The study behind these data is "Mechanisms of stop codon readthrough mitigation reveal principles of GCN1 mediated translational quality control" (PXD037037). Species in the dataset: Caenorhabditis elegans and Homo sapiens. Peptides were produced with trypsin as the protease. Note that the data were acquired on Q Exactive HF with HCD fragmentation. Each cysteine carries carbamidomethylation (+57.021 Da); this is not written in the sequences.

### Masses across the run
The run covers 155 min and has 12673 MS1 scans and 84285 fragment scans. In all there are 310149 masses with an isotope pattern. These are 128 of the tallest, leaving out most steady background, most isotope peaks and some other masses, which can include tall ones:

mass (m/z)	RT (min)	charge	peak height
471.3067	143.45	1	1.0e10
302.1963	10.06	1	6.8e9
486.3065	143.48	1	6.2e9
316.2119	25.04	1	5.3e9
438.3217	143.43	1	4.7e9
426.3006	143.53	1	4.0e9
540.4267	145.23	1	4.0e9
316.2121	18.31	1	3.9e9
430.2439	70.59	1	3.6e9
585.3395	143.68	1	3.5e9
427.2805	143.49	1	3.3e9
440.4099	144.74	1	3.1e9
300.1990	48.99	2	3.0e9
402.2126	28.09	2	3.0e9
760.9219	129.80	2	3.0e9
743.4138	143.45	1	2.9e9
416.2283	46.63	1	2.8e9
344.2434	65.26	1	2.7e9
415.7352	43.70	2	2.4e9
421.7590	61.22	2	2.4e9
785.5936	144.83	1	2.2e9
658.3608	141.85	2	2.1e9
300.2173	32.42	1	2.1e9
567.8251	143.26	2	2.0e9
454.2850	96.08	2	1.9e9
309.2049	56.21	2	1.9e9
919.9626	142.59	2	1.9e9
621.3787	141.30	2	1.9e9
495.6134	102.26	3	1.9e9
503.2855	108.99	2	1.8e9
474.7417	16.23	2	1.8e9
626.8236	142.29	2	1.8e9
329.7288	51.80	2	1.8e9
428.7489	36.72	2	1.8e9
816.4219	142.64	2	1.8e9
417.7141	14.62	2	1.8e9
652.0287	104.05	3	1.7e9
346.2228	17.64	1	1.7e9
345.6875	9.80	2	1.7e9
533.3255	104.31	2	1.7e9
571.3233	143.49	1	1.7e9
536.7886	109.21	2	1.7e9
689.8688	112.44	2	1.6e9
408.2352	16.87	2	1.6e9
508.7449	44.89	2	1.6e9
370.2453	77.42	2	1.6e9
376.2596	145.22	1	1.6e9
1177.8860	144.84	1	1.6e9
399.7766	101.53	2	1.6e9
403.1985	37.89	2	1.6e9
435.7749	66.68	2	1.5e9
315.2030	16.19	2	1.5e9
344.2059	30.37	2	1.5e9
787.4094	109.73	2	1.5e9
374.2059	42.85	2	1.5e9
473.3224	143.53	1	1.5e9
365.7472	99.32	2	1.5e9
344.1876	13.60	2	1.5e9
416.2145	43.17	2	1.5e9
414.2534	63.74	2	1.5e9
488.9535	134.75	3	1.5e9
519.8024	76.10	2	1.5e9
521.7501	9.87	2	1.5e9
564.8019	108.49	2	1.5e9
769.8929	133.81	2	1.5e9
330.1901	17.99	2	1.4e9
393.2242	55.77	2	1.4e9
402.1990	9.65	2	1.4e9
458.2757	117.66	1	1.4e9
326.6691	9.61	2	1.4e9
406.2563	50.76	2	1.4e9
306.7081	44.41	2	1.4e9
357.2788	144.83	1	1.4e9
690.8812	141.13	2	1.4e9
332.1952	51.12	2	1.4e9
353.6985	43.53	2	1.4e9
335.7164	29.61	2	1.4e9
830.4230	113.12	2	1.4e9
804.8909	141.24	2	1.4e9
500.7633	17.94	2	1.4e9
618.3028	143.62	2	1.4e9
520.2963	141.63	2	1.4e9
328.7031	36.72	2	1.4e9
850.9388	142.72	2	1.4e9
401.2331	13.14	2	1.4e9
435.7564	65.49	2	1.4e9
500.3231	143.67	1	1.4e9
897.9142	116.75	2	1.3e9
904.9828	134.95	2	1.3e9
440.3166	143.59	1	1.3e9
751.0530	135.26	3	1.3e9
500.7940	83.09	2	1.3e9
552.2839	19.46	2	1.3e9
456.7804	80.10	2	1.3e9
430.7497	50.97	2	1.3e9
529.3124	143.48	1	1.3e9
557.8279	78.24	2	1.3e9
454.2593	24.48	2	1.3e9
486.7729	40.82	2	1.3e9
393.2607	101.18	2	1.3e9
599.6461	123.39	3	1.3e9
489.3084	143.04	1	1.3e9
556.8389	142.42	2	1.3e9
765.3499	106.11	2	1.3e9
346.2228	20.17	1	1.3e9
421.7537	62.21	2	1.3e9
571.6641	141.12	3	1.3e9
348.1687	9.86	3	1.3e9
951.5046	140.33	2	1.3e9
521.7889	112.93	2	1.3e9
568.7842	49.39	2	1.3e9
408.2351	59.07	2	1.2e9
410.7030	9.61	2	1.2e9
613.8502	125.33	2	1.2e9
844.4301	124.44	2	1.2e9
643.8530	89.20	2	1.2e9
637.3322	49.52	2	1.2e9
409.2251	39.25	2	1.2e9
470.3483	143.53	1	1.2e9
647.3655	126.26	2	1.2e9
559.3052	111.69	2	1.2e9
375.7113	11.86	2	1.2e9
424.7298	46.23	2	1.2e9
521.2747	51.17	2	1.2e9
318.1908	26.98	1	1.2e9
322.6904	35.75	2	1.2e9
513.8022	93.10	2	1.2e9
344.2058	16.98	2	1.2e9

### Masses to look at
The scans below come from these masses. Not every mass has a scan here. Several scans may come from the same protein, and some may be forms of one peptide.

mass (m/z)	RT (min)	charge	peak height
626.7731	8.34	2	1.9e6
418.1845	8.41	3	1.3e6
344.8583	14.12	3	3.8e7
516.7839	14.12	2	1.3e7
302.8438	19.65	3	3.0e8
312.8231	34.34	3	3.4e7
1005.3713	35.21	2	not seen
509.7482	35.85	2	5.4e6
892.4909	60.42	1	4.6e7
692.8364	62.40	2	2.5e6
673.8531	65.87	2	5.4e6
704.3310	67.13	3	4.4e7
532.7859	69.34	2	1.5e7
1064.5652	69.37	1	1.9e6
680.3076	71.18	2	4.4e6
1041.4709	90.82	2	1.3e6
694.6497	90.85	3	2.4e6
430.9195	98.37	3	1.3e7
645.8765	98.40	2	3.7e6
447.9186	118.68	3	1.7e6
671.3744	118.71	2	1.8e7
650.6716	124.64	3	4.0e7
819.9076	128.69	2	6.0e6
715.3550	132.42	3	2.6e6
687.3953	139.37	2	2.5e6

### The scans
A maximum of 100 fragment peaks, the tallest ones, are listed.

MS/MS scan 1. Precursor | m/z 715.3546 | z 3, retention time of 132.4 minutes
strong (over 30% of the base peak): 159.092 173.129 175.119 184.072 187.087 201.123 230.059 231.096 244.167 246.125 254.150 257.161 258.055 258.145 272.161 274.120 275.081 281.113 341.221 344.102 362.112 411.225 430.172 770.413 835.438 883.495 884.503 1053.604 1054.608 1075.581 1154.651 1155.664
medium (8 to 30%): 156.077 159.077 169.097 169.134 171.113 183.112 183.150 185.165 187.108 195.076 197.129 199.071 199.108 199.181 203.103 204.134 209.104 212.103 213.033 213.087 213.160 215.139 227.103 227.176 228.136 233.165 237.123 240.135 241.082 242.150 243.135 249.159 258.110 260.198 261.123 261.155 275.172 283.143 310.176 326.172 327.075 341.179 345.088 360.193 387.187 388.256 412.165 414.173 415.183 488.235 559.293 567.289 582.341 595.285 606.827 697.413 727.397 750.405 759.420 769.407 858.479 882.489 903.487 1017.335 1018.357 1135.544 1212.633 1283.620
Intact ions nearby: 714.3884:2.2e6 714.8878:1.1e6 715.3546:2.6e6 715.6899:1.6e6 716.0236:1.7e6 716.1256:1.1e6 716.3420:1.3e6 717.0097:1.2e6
What each peak is: 275.172 [y2 +QK], 388.256 [y3 +L], 750.405 [y6 +TNF], 1075.581 [y9 +PDL], 1212.633 [y10 +H], 606.827 [y10(2+)], 727.397 [y13(2+) +GLA], 835.438 [y15(2+) +SE], 275.081 [b2 +CN], 362.112 [b3 +S], 257.161 [y2-H2O], 258.145 [y2-NH3], 258.055 [b2-NH3], 344.102 [b3-H2O], 345.088 [b3-NH3]
Best candidate: CNSISEGLAHPDLTNFLQK, 0.99
Source protein: Nucleolar protein 56 (nol-56, Q21276)

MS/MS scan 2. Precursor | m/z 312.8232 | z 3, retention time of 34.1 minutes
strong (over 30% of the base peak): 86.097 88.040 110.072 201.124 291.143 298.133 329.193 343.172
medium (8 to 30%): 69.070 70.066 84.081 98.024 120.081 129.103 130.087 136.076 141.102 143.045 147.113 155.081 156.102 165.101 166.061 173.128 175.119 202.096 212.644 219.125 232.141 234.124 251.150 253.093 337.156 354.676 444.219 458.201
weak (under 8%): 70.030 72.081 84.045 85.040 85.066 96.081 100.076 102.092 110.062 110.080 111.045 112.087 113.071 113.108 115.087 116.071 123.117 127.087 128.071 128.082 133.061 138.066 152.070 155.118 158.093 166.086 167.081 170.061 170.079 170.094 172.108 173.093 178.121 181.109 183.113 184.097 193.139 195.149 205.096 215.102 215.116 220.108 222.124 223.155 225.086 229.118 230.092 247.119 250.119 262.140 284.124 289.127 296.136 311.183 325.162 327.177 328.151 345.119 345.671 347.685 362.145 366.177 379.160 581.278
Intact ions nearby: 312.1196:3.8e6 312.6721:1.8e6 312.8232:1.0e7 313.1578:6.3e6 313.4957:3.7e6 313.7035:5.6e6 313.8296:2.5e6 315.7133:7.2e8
What each peak is: none made
Best candidate: no peptide assigned

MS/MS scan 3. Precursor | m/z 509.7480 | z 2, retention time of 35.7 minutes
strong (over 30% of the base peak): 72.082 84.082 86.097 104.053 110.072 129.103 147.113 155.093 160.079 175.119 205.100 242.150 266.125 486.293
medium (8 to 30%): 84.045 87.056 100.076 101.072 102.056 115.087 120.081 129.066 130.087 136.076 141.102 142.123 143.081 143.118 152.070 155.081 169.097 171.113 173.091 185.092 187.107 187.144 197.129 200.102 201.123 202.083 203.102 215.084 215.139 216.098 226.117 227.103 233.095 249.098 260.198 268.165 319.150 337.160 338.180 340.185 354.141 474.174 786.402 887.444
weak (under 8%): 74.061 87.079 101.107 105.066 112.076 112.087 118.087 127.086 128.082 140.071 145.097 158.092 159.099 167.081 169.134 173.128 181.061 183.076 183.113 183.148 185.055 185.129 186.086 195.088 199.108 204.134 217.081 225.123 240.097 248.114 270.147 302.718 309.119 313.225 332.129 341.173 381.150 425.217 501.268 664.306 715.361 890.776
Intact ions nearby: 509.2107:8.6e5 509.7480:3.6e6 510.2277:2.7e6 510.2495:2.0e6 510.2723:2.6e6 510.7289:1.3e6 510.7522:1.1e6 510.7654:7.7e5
What each peak is: 147.113 [y1 +K], 260.198 [y2 +L], 486.293 [y4 +PE], 715.361 [y6 +ND], 786.402 [y7 +A], 887.444 [y8 +T], 233.095 [b2 +MT], 129.103 [y1-H2O], 130.087 [y1-NH3], 215.084 [b2-H2O], 205.100 [a2], 340.185 [int(PEL)], 74.061 [T immonium], 84.045 [E-H2O immonium], 84.082 [K-NH3 immonium], 86.097 [L/I immonium], 87.056 [N immonium], 101.107 [K immonium], 102.056 [E immonium], 104.053 [M immonium]
Best candidate: MTANDPELK, 0.99
Source protein: ER membrane protein complex subunit 7 homolog (C35D10.1, Q8WQG1)

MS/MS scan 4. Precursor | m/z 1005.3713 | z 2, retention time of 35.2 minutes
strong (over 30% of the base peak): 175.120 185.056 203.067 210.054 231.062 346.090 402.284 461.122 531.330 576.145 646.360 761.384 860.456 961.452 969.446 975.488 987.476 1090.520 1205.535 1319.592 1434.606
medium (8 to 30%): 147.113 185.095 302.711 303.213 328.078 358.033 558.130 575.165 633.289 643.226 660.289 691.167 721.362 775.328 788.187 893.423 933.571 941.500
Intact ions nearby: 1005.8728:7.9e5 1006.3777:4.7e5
What each peak is: 147.113 [y1 +K], 303.213 [y2 +R], 402.284 [y3 +V], 531.330 [y4 +E], 646.360 [y5 +D], 761.384 [y6 +D], 860.456 [y7 +V], 975.488 [y8 +D], 1090.520 [y9 +D], 1205.535 [y10 +D], 1319.592 [y11 +N], 660.289 [y11(2+)], 1434.606 [y12 +D], 775.328 [y13(2+) +D], 231.062 [b2 +DD], 346.090 [b3 +D], 461.122 [b4 +D], 576.145 [b5 +D], 691.167 [b6 +D], 328.078 [b3-H2O], 558.130 [b5-H2O], 788.187 [b7-NH3], 203.067 [a2]
Best candidate: DDDDDDNDDDVDDEVRK, 0.99
Source protein: Protein PFC0760c-like (CELE_T12D8.9, G5EFT0)

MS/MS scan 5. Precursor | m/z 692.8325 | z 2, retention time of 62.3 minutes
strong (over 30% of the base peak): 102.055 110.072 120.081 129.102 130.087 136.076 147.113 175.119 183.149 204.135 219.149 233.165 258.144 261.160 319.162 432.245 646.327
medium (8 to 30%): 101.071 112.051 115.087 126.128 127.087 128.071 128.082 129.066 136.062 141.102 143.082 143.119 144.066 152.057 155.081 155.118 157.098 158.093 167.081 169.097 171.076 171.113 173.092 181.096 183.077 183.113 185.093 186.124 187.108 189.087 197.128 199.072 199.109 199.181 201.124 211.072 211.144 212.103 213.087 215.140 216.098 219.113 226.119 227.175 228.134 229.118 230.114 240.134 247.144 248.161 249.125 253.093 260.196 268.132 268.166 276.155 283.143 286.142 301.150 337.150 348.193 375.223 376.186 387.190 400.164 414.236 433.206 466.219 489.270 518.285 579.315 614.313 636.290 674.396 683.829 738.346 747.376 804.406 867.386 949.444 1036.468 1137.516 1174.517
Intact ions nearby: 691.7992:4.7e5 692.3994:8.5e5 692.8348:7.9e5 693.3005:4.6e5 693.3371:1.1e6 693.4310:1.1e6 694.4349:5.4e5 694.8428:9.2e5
What each peak is: none made
Best candidate: none found

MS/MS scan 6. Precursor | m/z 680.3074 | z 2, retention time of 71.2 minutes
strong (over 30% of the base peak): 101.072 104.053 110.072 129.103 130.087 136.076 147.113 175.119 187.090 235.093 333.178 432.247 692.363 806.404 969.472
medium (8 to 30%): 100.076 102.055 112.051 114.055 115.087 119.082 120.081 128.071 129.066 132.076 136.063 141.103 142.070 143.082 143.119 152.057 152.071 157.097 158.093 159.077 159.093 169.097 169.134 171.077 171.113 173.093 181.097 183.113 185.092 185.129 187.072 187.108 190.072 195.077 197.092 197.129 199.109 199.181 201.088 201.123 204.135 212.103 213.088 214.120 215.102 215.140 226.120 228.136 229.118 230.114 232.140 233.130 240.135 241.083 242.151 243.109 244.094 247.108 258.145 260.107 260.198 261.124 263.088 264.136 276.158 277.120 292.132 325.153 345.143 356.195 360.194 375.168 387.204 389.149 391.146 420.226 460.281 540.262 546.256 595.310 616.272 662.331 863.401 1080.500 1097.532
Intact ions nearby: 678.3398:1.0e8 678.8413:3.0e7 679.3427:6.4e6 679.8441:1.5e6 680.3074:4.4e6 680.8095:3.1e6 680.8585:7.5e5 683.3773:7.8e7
What each peak is: 147.113 [y1 +K], 276.158 [y2 +E], 333.178 [y3 +G], 432.247 [y4 +V], 595.310 [y5 +Y], 692.363 [y6 +P], 806.404 [y7 +N], 969.472 [y8 +Y], 1097.532 [y9 +Q], 263.088 [b2 +MM], 391.146 [b3 +Q], 129.103 [y1-H2O], 130.087 [y1-NH3], 258.145 [y2-H2O], 1080.500 [y9-NH3], 540.262 [y9-H2O(2+)], 235.093 [a2], 360.194 [int(PYV)], 375.168 [int(YNP)], 546.256 [int(PYVGE)], 101.072 [Q immonium], 102.055 [E immonium], 104.053 [M immonium], 136.076 [Y immonium]
Best candidate: MMQYNPYVGEK, 0.99
Source protein: Large ribosomal subunit protein bL32m (mrpl-32, Q04907)

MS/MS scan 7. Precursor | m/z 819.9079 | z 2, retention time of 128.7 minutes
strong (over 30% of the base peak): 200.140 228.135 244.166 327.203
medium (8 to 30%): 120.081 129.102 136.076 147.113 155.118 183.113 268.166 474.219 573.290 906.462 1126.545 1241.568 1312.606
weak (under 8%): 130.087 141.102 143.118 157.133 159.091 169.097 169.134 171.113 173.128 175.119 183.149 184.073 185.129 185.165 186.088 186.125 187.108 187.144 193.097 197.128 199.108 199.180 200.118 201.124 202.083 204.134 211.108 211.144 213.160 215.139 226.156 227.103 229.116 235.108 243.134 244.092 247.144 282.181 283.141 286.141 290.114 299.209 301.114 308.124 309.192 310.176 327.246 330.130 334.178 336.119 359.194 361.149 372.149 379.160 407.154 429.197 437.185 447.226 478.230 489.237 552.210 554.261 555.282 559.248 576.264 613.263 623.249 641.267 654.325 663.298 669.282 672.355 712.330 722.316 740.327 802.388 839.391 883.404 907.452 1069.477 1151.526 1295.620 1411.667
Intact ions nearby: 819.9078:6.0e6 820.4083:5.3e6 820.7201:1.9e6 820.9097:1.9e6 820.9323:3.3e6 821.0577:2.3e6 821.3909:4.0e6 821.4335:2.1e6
What each peak is: 147.113 [y1 +K], 244.166 [y2 +P], 359.194 [y3 +D], 474.219 [y4 +D], 573.290 [y5 +V], 672.355 [y6 +V], 906.462 [y8 +SF], 1126.545 [y10 +GY], 1241.568 [y11 +D], 1312.606 [y12 +A], 1411.667 [y13 +V], 228.135 [b2 +NL], 327.203 [b3 +V], 129.102 [y1-H2O], 130.087 [y1-NH3], 226.156 [y2-H2O], 555.282 [y5-H2O], 211.108 [b2-NH3], 309.192 [b3-H2O], 310.176 [b3-NH3], 200.140 [a2], 299.209 [a3], 143.118 [int(VA-CO)], 171.113 [int(VA)], 185.165 [int(LV-CO)], 213.160 [int(LV)], 235.108 [int(SF)], 244.092 [int(ADG)], 247.144 [int(FV)], 286.141 [int(VAD)], 290.114 [int(GYS-H2O)], 308.124 [int(GYS)], 330.130 [int(VDD)], 334.178 [int(SFV)], 336.119 [int(DGY)], 407.154 [int(ADGY)], 429.197 [int(VVDD)], 120.081 [F immonium], 136.076 [Y immonium]
Best candidate: NLVADGYSFVVDDPK, 0.99
Source protein: Signal transducing adapter molecule 1 (stam-1, O01498)

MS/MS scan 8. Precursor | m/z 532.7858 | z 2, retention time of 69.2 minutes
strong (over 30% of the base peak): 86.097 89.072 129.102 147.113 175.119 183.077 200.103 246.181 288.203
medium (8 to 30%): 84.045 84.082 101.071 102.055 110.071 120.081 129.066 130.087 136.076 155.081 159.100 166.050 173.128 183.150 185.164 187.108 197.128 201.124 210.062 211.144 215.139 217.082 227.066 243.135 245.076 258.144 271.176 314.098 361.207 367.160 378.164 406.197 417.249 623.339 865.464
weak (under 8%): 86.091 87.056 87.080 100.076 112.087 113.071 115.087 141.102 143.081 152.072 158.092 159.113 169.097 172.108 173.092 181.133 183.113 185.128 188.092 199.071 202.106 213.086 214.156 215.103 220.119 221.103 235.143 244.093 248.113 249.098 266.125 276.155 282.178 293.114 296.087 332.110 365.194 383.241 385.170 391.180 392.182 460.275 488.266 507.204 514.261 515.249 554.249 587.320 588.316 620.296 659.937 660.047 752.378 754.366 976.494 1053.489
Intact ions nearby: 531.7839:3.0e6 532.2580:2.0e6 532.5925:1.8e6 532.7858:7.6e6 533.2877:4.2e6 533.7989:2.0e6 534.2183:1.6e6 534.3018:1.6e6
What each peak is: 147.113 [y1 +K], 246.181 [y2 +V], 361.207 [y3 +D], 460.275 [y4 +V], 623.339 [y5 +Y], 752.378 [y6 +E], 865.464 [y7 +L], 200.103 [b2 +AQ], 129.102 [y1-H2O], 130.087 [y1-NH3], 976.494 [y8-NH3], 183.077 [b2-NH3], 172.108 [a2], 378.164 [int(YVD)], 392.182 [int(EYV)], 406.197 [int(LEY)], 507.204 [int(EYVD)], 84.045 [E-H2O immonium], 84.082 [K-NH3 immonium], 86.097 [L/I immonium], 101.071 [Q immonium], 102.055 [E immonium], 136.076 [Y immonium]
Best candidate: AQLEYVDVK, 0.99
Source protein: Uncharacterized protein (CELE_F10E7.6, Q19303)

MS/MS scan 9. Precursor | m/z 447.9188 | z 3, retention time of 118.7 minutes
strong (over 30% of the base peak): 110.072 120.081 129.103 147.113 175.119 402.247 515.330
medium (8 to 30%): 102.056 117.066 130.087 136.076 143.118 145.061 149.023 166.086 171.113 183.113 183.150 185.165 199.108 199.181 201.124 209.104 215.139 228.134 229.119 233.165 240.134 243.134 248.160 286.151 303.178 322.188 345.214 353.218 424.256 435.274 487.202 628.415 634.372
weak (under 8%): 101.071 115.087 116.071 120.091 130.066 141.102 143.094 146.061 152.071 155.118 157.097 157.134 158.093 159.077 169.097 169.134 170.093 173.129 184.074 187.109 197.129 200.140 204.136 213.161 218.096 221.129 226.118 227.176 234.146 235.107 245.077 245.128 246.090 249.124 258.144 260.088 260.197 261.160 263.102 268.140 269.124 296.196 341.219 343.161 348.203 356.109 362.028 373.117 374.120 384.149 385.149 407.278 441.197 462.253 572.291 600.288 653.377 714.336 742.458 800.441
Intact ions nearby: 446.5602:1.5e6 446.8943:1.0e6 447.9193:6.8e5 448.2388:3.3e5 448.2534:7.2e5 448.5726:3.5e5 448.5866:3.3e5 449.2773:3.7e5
What each peak is: 175.119 [y1 +R], 303.178 [y2 +Q], 402.247 [y3 +V], 515.330 [y4 +L], 628.415 [y5 +L], 742.458 [y6 +N], 243.134 [b2 +LE], 487.202 [b4 +ED], 600.288 [b5 +L], 714.336 [b6 +N], 158.093 [y1-NH3], 286.151 [y2-NH3], 215.139 [a2], 572.291 [a5], 341.219 [int(LNL)], 343.161 [int(DLN)], 356.109 [int(EED-H2O)], 374.120 [int(EED)], 101.071 [Q immonium], 102.056 [E immonium]
Best candidate: LEEDLNLLVQR, 0.99
Source protein: 26S proteasome non-ATPase regulatory subunit 2 (rpn-1, Q9GZH5)

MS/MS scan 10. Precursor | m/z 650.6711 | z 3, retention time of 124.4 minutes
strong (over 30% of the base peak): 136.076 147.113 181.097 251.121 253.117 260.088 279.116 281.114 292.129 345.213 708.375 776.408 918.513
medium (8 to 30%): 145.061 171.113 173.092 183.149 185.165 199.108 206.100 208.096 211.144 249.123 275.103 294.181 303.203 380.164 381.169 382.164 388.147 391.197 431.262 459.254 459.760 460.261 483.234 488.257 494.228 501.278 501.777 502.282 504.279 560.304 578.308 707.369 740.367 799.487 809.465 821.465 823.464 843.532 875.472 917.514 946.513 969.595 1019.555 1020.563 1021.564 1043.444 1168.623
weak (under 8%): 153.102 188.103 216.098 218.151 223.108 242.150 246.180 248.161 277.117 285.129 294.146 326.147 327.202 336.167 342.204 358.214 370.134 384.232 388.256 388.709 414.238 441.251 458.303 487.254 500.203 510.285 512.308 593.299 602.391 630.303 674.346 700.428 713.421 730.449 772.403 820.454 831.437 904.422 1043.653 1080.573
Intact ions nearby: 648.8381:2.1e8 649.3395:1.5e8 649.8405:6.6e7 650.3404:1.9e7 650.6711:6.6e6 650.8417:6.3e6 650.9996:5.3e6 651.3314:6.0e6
What each peak is: none made
Best candidate: unknown
Seems to contain ions of: YQVIGDNNVAVPTHFFK (3+, m/z 650.34): 147.113 [y1], 292.129 [b2], 294.181 [y2], 391.197 [b3], 441.251 [y3], 504.279 [b4], 578.308 [y4], 776.408 [y6], 875.472 [y7], 946.513 [y8]

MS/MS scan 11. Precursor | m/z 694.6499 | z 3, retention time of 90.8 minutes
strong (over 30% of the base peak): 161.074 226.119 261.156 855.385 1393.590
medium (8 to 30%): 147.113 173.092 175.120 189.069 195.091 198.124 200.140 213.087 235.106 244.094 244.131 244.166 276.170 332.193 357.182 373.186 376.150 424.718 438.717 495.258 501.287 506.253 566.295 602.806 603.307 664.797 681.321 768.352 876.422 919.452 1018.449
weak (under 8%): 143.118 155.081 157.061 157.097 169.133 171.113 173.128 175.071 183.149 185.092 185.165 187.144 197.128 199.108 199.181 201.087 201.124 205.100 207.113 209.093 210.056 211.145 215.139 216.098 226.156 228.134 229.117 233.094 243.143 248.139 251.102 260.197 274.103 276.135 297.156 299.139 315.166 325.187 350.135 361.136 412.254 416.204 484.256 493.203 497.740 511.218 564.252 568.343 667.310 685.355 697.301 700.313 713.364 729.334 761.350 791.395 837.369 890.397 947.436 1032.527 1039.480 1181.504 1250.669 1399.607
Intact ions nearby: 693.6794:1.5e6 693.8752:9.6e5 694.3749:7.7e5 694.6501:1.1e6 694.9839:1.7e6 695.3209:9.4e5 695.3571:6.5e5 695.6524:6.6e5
What each peak is: 147.113 [y1 +K], 261.156 [y2 +N], 332.193 [y3 +A], 495.258 [y4 +Y], 566.295 [y5 +A], 681.321 [y6 +D], 768.352 [y7 +S], 855.385 [y8 +S], 1018.449 [y9 +Y], 1181.504 [y10 +Y], 1393.590 [y12 +PD], 697.301 [y12(2+)], 761.350 [y13(2+) +K], 947.436 [y16(2+) +PQF], 189.069 [b2 +GM], 243.143 [y2-H2O], 244.131 [y2-NH3], 315.166 [y3-NH3], 837.369 [y8-H2O], 890.397 [y15-NH3(2+)], 161.074 [a2], 274.103 [int(SDA)], 350.135 [int(DAY)], 361.136 [int(SSDA)], 373.186 [int(PQF)], 376.150 [int(PDY)], 713.364 [int(PQFKPD)]
Best candidate: GMPQFKPDYYSSDAYANK, 0.99
Source protein: Uncharacterized protein (CELE_F10E7.6, Q19303)

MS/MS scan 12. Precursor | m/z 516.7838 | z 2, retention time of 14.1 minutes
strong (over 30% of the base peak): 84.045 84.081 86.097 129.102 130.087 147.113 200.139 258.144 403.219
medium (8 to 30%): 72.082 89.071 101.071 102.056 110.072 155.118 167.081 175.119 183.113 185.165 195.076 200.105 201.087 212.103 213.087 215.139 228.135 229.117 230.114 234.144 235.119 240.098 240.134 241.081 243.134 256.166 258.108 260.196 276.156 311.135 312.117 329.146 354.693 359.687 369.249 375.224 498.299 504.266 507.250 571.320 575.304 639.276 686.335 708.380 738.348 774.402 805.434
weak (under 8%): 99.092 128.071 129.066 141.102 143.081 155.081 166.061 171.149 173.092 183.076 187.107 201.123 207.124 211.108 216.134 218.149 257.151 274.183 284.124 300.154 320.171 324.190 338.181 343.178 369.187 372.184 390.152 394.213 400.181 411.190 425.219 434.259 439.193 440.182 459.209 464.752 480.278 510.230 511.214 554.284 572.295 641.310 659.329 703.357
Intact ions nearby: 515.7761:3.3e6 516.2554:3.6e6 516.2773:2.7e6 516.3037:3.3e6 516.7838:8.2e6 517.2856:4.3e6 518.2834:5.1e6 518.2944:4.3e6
What each peak is: 147.113 [y1 +K], 234.144 [y2 +S], 434.259 [y4 +SL], 571.320 [y5 +H], 708.380 [y6 +H], 354.693 [y6(2+)], 805.434 [y7 +P], 403.219 [y7(2+)], 228.135 [b2 +NL], 300.154 [b5(2+) +PHH], 686.335 [b6 +S], 129.102 [y1-H2O], 130.087 [y1-NH3], 216.134 [y2-H2O], 394.213 [y7-H2O(2+)], 211.108 [b2-NH3], 200.139 [a2], 320.171 [int(HSL-H2O)], 338.181 [int(HSL)], 459.209 [int(PHHS)], 572.295 [int(PHHSL)], 659.329 [int(PHHSLS)], 84.081 [K-NH3 immonium], 86.097 [L/I immonium], 110.072 [H immonium]
Best candidate: NLPHHSLSK, 0.99
Source protein: Nucleolar protein 56 (nol-56, Q21276)
Probable co-eluting peptide: QEAQAEVEK (2+, m/z 516.25): 258.108 [b2], 276.156 [y2], 329.146 [b3], 375.224 [y3], 504.266 [y4], 575.304 [y5], 703.357 [y6], 774.402 [y7]

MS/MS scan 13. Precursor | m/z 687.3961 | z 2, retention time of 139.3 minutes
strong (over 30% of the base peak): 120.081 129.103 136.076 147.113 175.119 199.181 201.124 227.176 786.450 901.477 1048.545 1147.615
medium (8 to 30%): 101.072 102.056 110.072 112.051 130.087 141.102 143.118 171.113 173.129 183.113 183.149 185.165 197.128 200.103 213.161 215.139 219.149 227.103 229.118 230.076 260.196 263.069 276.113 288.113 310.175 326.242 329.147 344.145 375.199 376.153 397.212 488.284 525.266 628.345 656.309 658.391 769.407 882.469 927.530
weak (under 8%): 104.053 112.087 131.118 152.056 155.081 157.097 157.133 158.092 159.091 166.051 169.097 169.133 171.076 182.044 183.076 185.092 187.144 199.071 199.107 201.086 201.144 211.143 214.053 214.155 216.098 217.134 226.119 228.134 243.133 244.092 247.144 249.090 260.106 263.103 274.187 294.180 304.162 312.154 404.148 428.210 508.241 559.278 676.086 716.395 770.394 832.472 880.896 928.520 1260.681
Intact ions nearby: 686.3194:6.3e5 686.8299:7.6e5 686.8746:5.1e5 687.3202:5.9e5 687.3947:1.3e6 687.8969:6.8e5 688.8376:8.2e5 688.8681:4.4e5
What each peak is: 175.119 [y1 +R], 304.162 [y2 +E], 375.199 [y3 +A], 488.284 [y4 +I], 658.391 [y6 +GL], 786.450 [y7 +Q], 901.477 [y8 +D], 1048.545 [y9 +F], 1147.615 [y10 +V], 227.176 [b2 +IL], 326.242 [b3 +V], 716.395 [b6 +FDQ], 158.092 [y1-NH3], 199.181 [a2], 101.072 [Q immonium], 102.056 [E immonium], 112.087 [R-NH3 immonium], 120.081 [F immonium]
Best candidate: ILVFDQGLIAER, 0.99
Source protein: Multidrug resistance protein pgp-3 (pgp-3, P34713)

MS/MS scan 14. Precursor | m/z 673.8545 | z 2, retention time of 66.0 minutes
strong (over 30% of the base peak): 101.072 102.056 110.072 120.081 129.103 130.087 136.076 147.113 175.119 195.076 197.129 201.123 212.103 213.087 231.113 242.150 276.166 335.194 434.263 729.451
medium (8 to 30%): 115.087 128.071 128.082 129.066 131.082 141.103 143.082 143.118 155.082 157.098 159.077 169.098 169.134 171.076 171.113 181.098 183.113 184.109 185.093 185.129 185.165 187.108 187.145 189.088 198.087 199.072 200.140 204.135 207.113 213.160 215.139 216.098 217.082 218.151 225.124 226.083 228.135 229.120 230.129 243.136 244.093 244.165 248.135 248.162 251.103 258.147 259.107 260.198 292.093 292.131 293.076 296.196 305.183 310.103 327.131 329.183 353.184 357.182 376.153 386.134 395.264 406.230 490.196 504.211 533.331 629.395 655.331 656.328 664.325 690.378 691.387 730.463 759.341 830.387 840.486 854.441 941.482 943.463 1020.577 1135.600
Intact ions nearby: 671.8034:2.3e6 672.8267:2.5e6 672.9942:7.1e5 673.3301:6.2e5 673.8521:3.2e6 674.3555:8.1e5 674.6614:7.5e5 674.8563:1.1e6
What each peak is: 147.113 [y1 +K], 248.162 [y2 +T], 335.194 [y3 +S], 434.263 [y4 +V], 533.331 [y5 +V], 729.451 [y7 +PV], 1020.577 [y9 +YQ], 1135.600 [y10 +D], 212.103 [b2 +NP], 327.131 [b3 +D], 490.196 [b4 +Y], 129.103 [y1-H2O], 130.087 [y1-NH3], 840.486 [y8-NH3], 195.076 [b2-NH3], 310.103 [b3-NH3], 184.109 [a2], 296.196 [int(PVV)], 376.153 [int(PDY)], 395.264 [int(PVVV)], 504.211 [int(PDYQ)], 101.072 [Q immonium], 136.076 [Y immonium]
Best candidate: NPDYQPVVVSTK, 0.99
Source protein: 26S proteasome non-ATPase regulatory subunit 2 (rpn-1, Q9GZH5)

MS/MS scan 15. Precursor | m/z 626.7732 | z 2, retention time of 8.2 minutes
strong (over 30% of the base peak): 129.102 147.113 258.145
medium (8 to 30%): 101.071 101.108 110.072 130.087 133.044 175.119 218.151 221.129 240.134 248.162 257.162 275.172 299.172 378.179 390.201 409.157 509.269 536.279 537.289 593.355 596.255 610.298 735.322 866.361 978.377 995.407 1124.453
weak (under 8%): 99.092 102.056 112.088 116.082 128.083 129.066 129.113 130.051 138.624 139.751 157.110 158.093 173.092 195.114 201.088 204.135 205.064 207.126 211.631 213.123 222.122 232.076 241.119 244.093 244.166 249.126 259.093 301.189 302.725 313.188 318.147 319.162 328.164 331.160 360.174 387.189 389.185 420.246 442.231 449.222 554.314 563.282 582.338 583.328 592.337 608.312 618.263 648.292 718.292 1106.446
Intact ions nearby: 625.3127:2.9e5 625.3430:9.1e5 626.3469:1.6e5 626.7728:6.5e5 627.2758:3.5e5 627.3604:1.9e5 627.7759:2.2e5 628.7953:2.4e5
What each peak is: 147.113 [y1 +K], 275.172 [y2 +Q], 390.201 [y3 +D], 648.292 [y5 +EE], 735.322 [y6 +S], 866.361 [y7 +M], 995.407 [y8 +E], 1124.453 [y9 +E], 258.145 [b2 +KE], 387.189 [b3 +E], 978.377 [b8], 1106.446 [b9 +Q], 129.102 [y1-H2O], 130.087 [y1-NH3], 257.162 [y2-H2O], 718.292 [y6-NH3], 240.134 [b2-H2O], 241.119 [b2-NH3], 101.108 [a1], 618.263 [p-NH3(2+)], 101.071 [Q immonium], 102.056 [E immonium]
Best candidate: KEEMSEEDQK, 0.99
Source protein: 26S proteasome non-ATPase regulatory subunit 2 (rpn-1, Q9GZH5)

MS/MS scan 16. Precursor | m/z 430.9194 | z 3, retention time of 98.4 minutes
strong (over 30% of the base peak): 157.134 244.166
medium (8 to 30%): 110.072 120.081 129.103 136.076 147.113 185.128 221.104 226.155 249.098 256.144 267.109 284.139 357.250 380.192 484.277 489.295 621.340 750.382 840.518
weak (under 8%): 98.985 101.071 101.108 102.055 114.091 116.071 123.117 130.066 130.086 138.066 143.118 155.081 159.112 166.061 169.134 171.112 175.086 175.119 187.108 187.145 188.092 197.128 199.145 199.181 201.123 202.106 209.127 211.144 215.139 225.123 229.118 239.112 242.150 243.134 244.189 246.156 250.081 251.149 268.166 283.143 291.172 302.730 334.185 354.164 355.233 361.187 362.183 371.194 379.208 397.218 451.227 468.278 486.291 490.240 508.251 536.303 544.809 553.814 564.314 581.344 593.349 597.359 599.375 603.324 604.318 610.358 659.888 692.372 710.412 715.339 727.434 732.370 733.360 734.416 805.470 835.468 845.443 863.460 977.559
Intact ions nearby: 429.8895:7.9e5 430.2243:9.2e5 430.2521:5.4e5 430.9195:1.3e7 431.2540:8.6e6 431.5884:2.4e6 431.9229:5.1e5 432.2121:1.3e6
What each peak is: 147.113 [y1 +K], 244.166 [y2 +P], 357.250 [y3 +I], 486.291 [y4 +E], 599.375 [y5 +I], 727.434 [y6 +Q], 840.518 [y7 +L], 489.295 [y8(2+) +H], 553.814 [y9(2+) +E], 610.358 [y10(2+) +I], 185.128 [b2 +AI], 451.227 [b4 +EH], 564.314 [b5 +L], 692.372 [b6 +Q], 129.103 [y1-H2O], 130.086 [y1-NH3], 226.155 [y2-H2O], 468.278 [y4-H2O], 710.412 [y6-NH3], 544.809 [y9-H2O(2+)], 157.134 [a2], 211.144 [int(IP)], 215.139 [int(IE-CO)], 225.123 [int(IE-H2O)], 239.112 [int(EH-CO)], 242.150 [int(LQ)], 243.134 [int(IE)], 249.098 [int(EH-H2O)], 251.149 [int(HL)], 267.109 [int(EH)], 355.233 [int(LQI)], 362.183 [int(IEH-H2O)], 371.194 [int(QIE)], 379.208 [int(HLQ)], 380.192 [int(IEH)], 484.277 [int(LQIE)], 508.251 [int(EHLQ)], 101.071 [Q immonium], 101.108 [K immonium], 102.055 [E immonium], 110.072 [H immonium]
Best candidate: AIEHLQIEIPK, 0.99
Source protein: Lipase_GDSL domain-containing protein (CELE_F36A2.9, Q8I4J6)

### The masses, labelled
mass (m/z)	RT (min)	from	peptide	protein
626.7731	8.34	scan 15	KEEMSEEDQK	rpn-1
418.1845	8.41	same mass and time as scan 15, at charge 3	KEEMSEEDQK	rpn-1
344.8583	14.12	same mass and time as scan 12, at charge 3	NLPHHSLSK	nol-56
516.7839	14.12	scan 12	NLPHHSLSK	nol-56
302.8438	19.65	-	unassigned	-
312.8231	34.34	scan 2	unassigned	-
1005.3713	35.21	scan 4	DDDDDDNDDDVDDEVRK	Protein PFC0760c-like (G5EFT0)
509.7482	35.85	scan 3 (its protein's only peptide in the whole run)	MTANDPELK	C35D10.1 (rests on one peptide)
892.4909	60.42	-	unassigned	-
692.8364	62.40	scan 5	unassigned	-
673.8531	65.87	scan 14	NPDYQPVVVSTK	rpn-1
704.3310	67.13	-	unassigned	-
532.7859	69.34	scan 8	AQLEYVDVK	Uncharacterized protein (Q19303)
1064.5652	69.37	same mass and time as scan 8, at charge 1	AQLEYVDVK	Uncharacterized protein (Q19303)
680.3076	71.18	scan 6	MMQYNPYVGEK	mrpl-32
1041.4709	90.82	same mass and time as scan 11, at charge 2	GMPQFKPDYYSSDAYANK	Uncharacterized protein (Q19303)
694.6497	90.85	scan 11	GMPQFKPDYYSSDAYANK	Uncharacterized protein (Q19303)
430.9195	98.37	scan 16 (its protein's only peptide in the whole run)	AIEHLQIEIPK	Lipase_GDSL domain-containing protein (Q8I4J6) (rests on one peptide)
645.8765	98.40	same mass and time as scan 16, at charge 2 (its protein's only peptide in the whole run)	AIEHLQIEIPK	Lipase_GDSL domain-containing protein (Q8I4J6) (rests on one peptide)
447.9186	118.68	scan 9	LEEDLNLLVQR	rpn-1
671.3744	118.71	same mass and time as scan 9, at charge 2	LEEDLNLLVQR	rpn-1
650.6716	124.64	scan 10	unassigned	-
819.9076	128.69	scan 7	NLVADGYSFVVDDPK	stam-1
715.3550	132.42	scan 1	CNSISEGLAHPDLTNFLQK	nol-56
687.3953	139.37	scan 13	ILVFDQGLIAER	pgp-3

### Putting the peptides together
- Scans 1 and 12: 2 peptides of Nucleolar protein 56 (nol-56, Q21276). These scans cover residues 66-84 and 138-146 of its 486 residues.
- Scans 8 and 11: 2 peptides of Uncharacterized protein (CELE_F10E7.6, Q19303). These scans cover residues 42-59 and 123-131 of its 153 residues.
- Scans 9, 14 and 15: 3 peptides of 26S proteasome non-ATPase regulatory subunit 2 (rpn-1, Q9GZH5). These scans cover residues 30-50 and 969-980 of its 981 residues.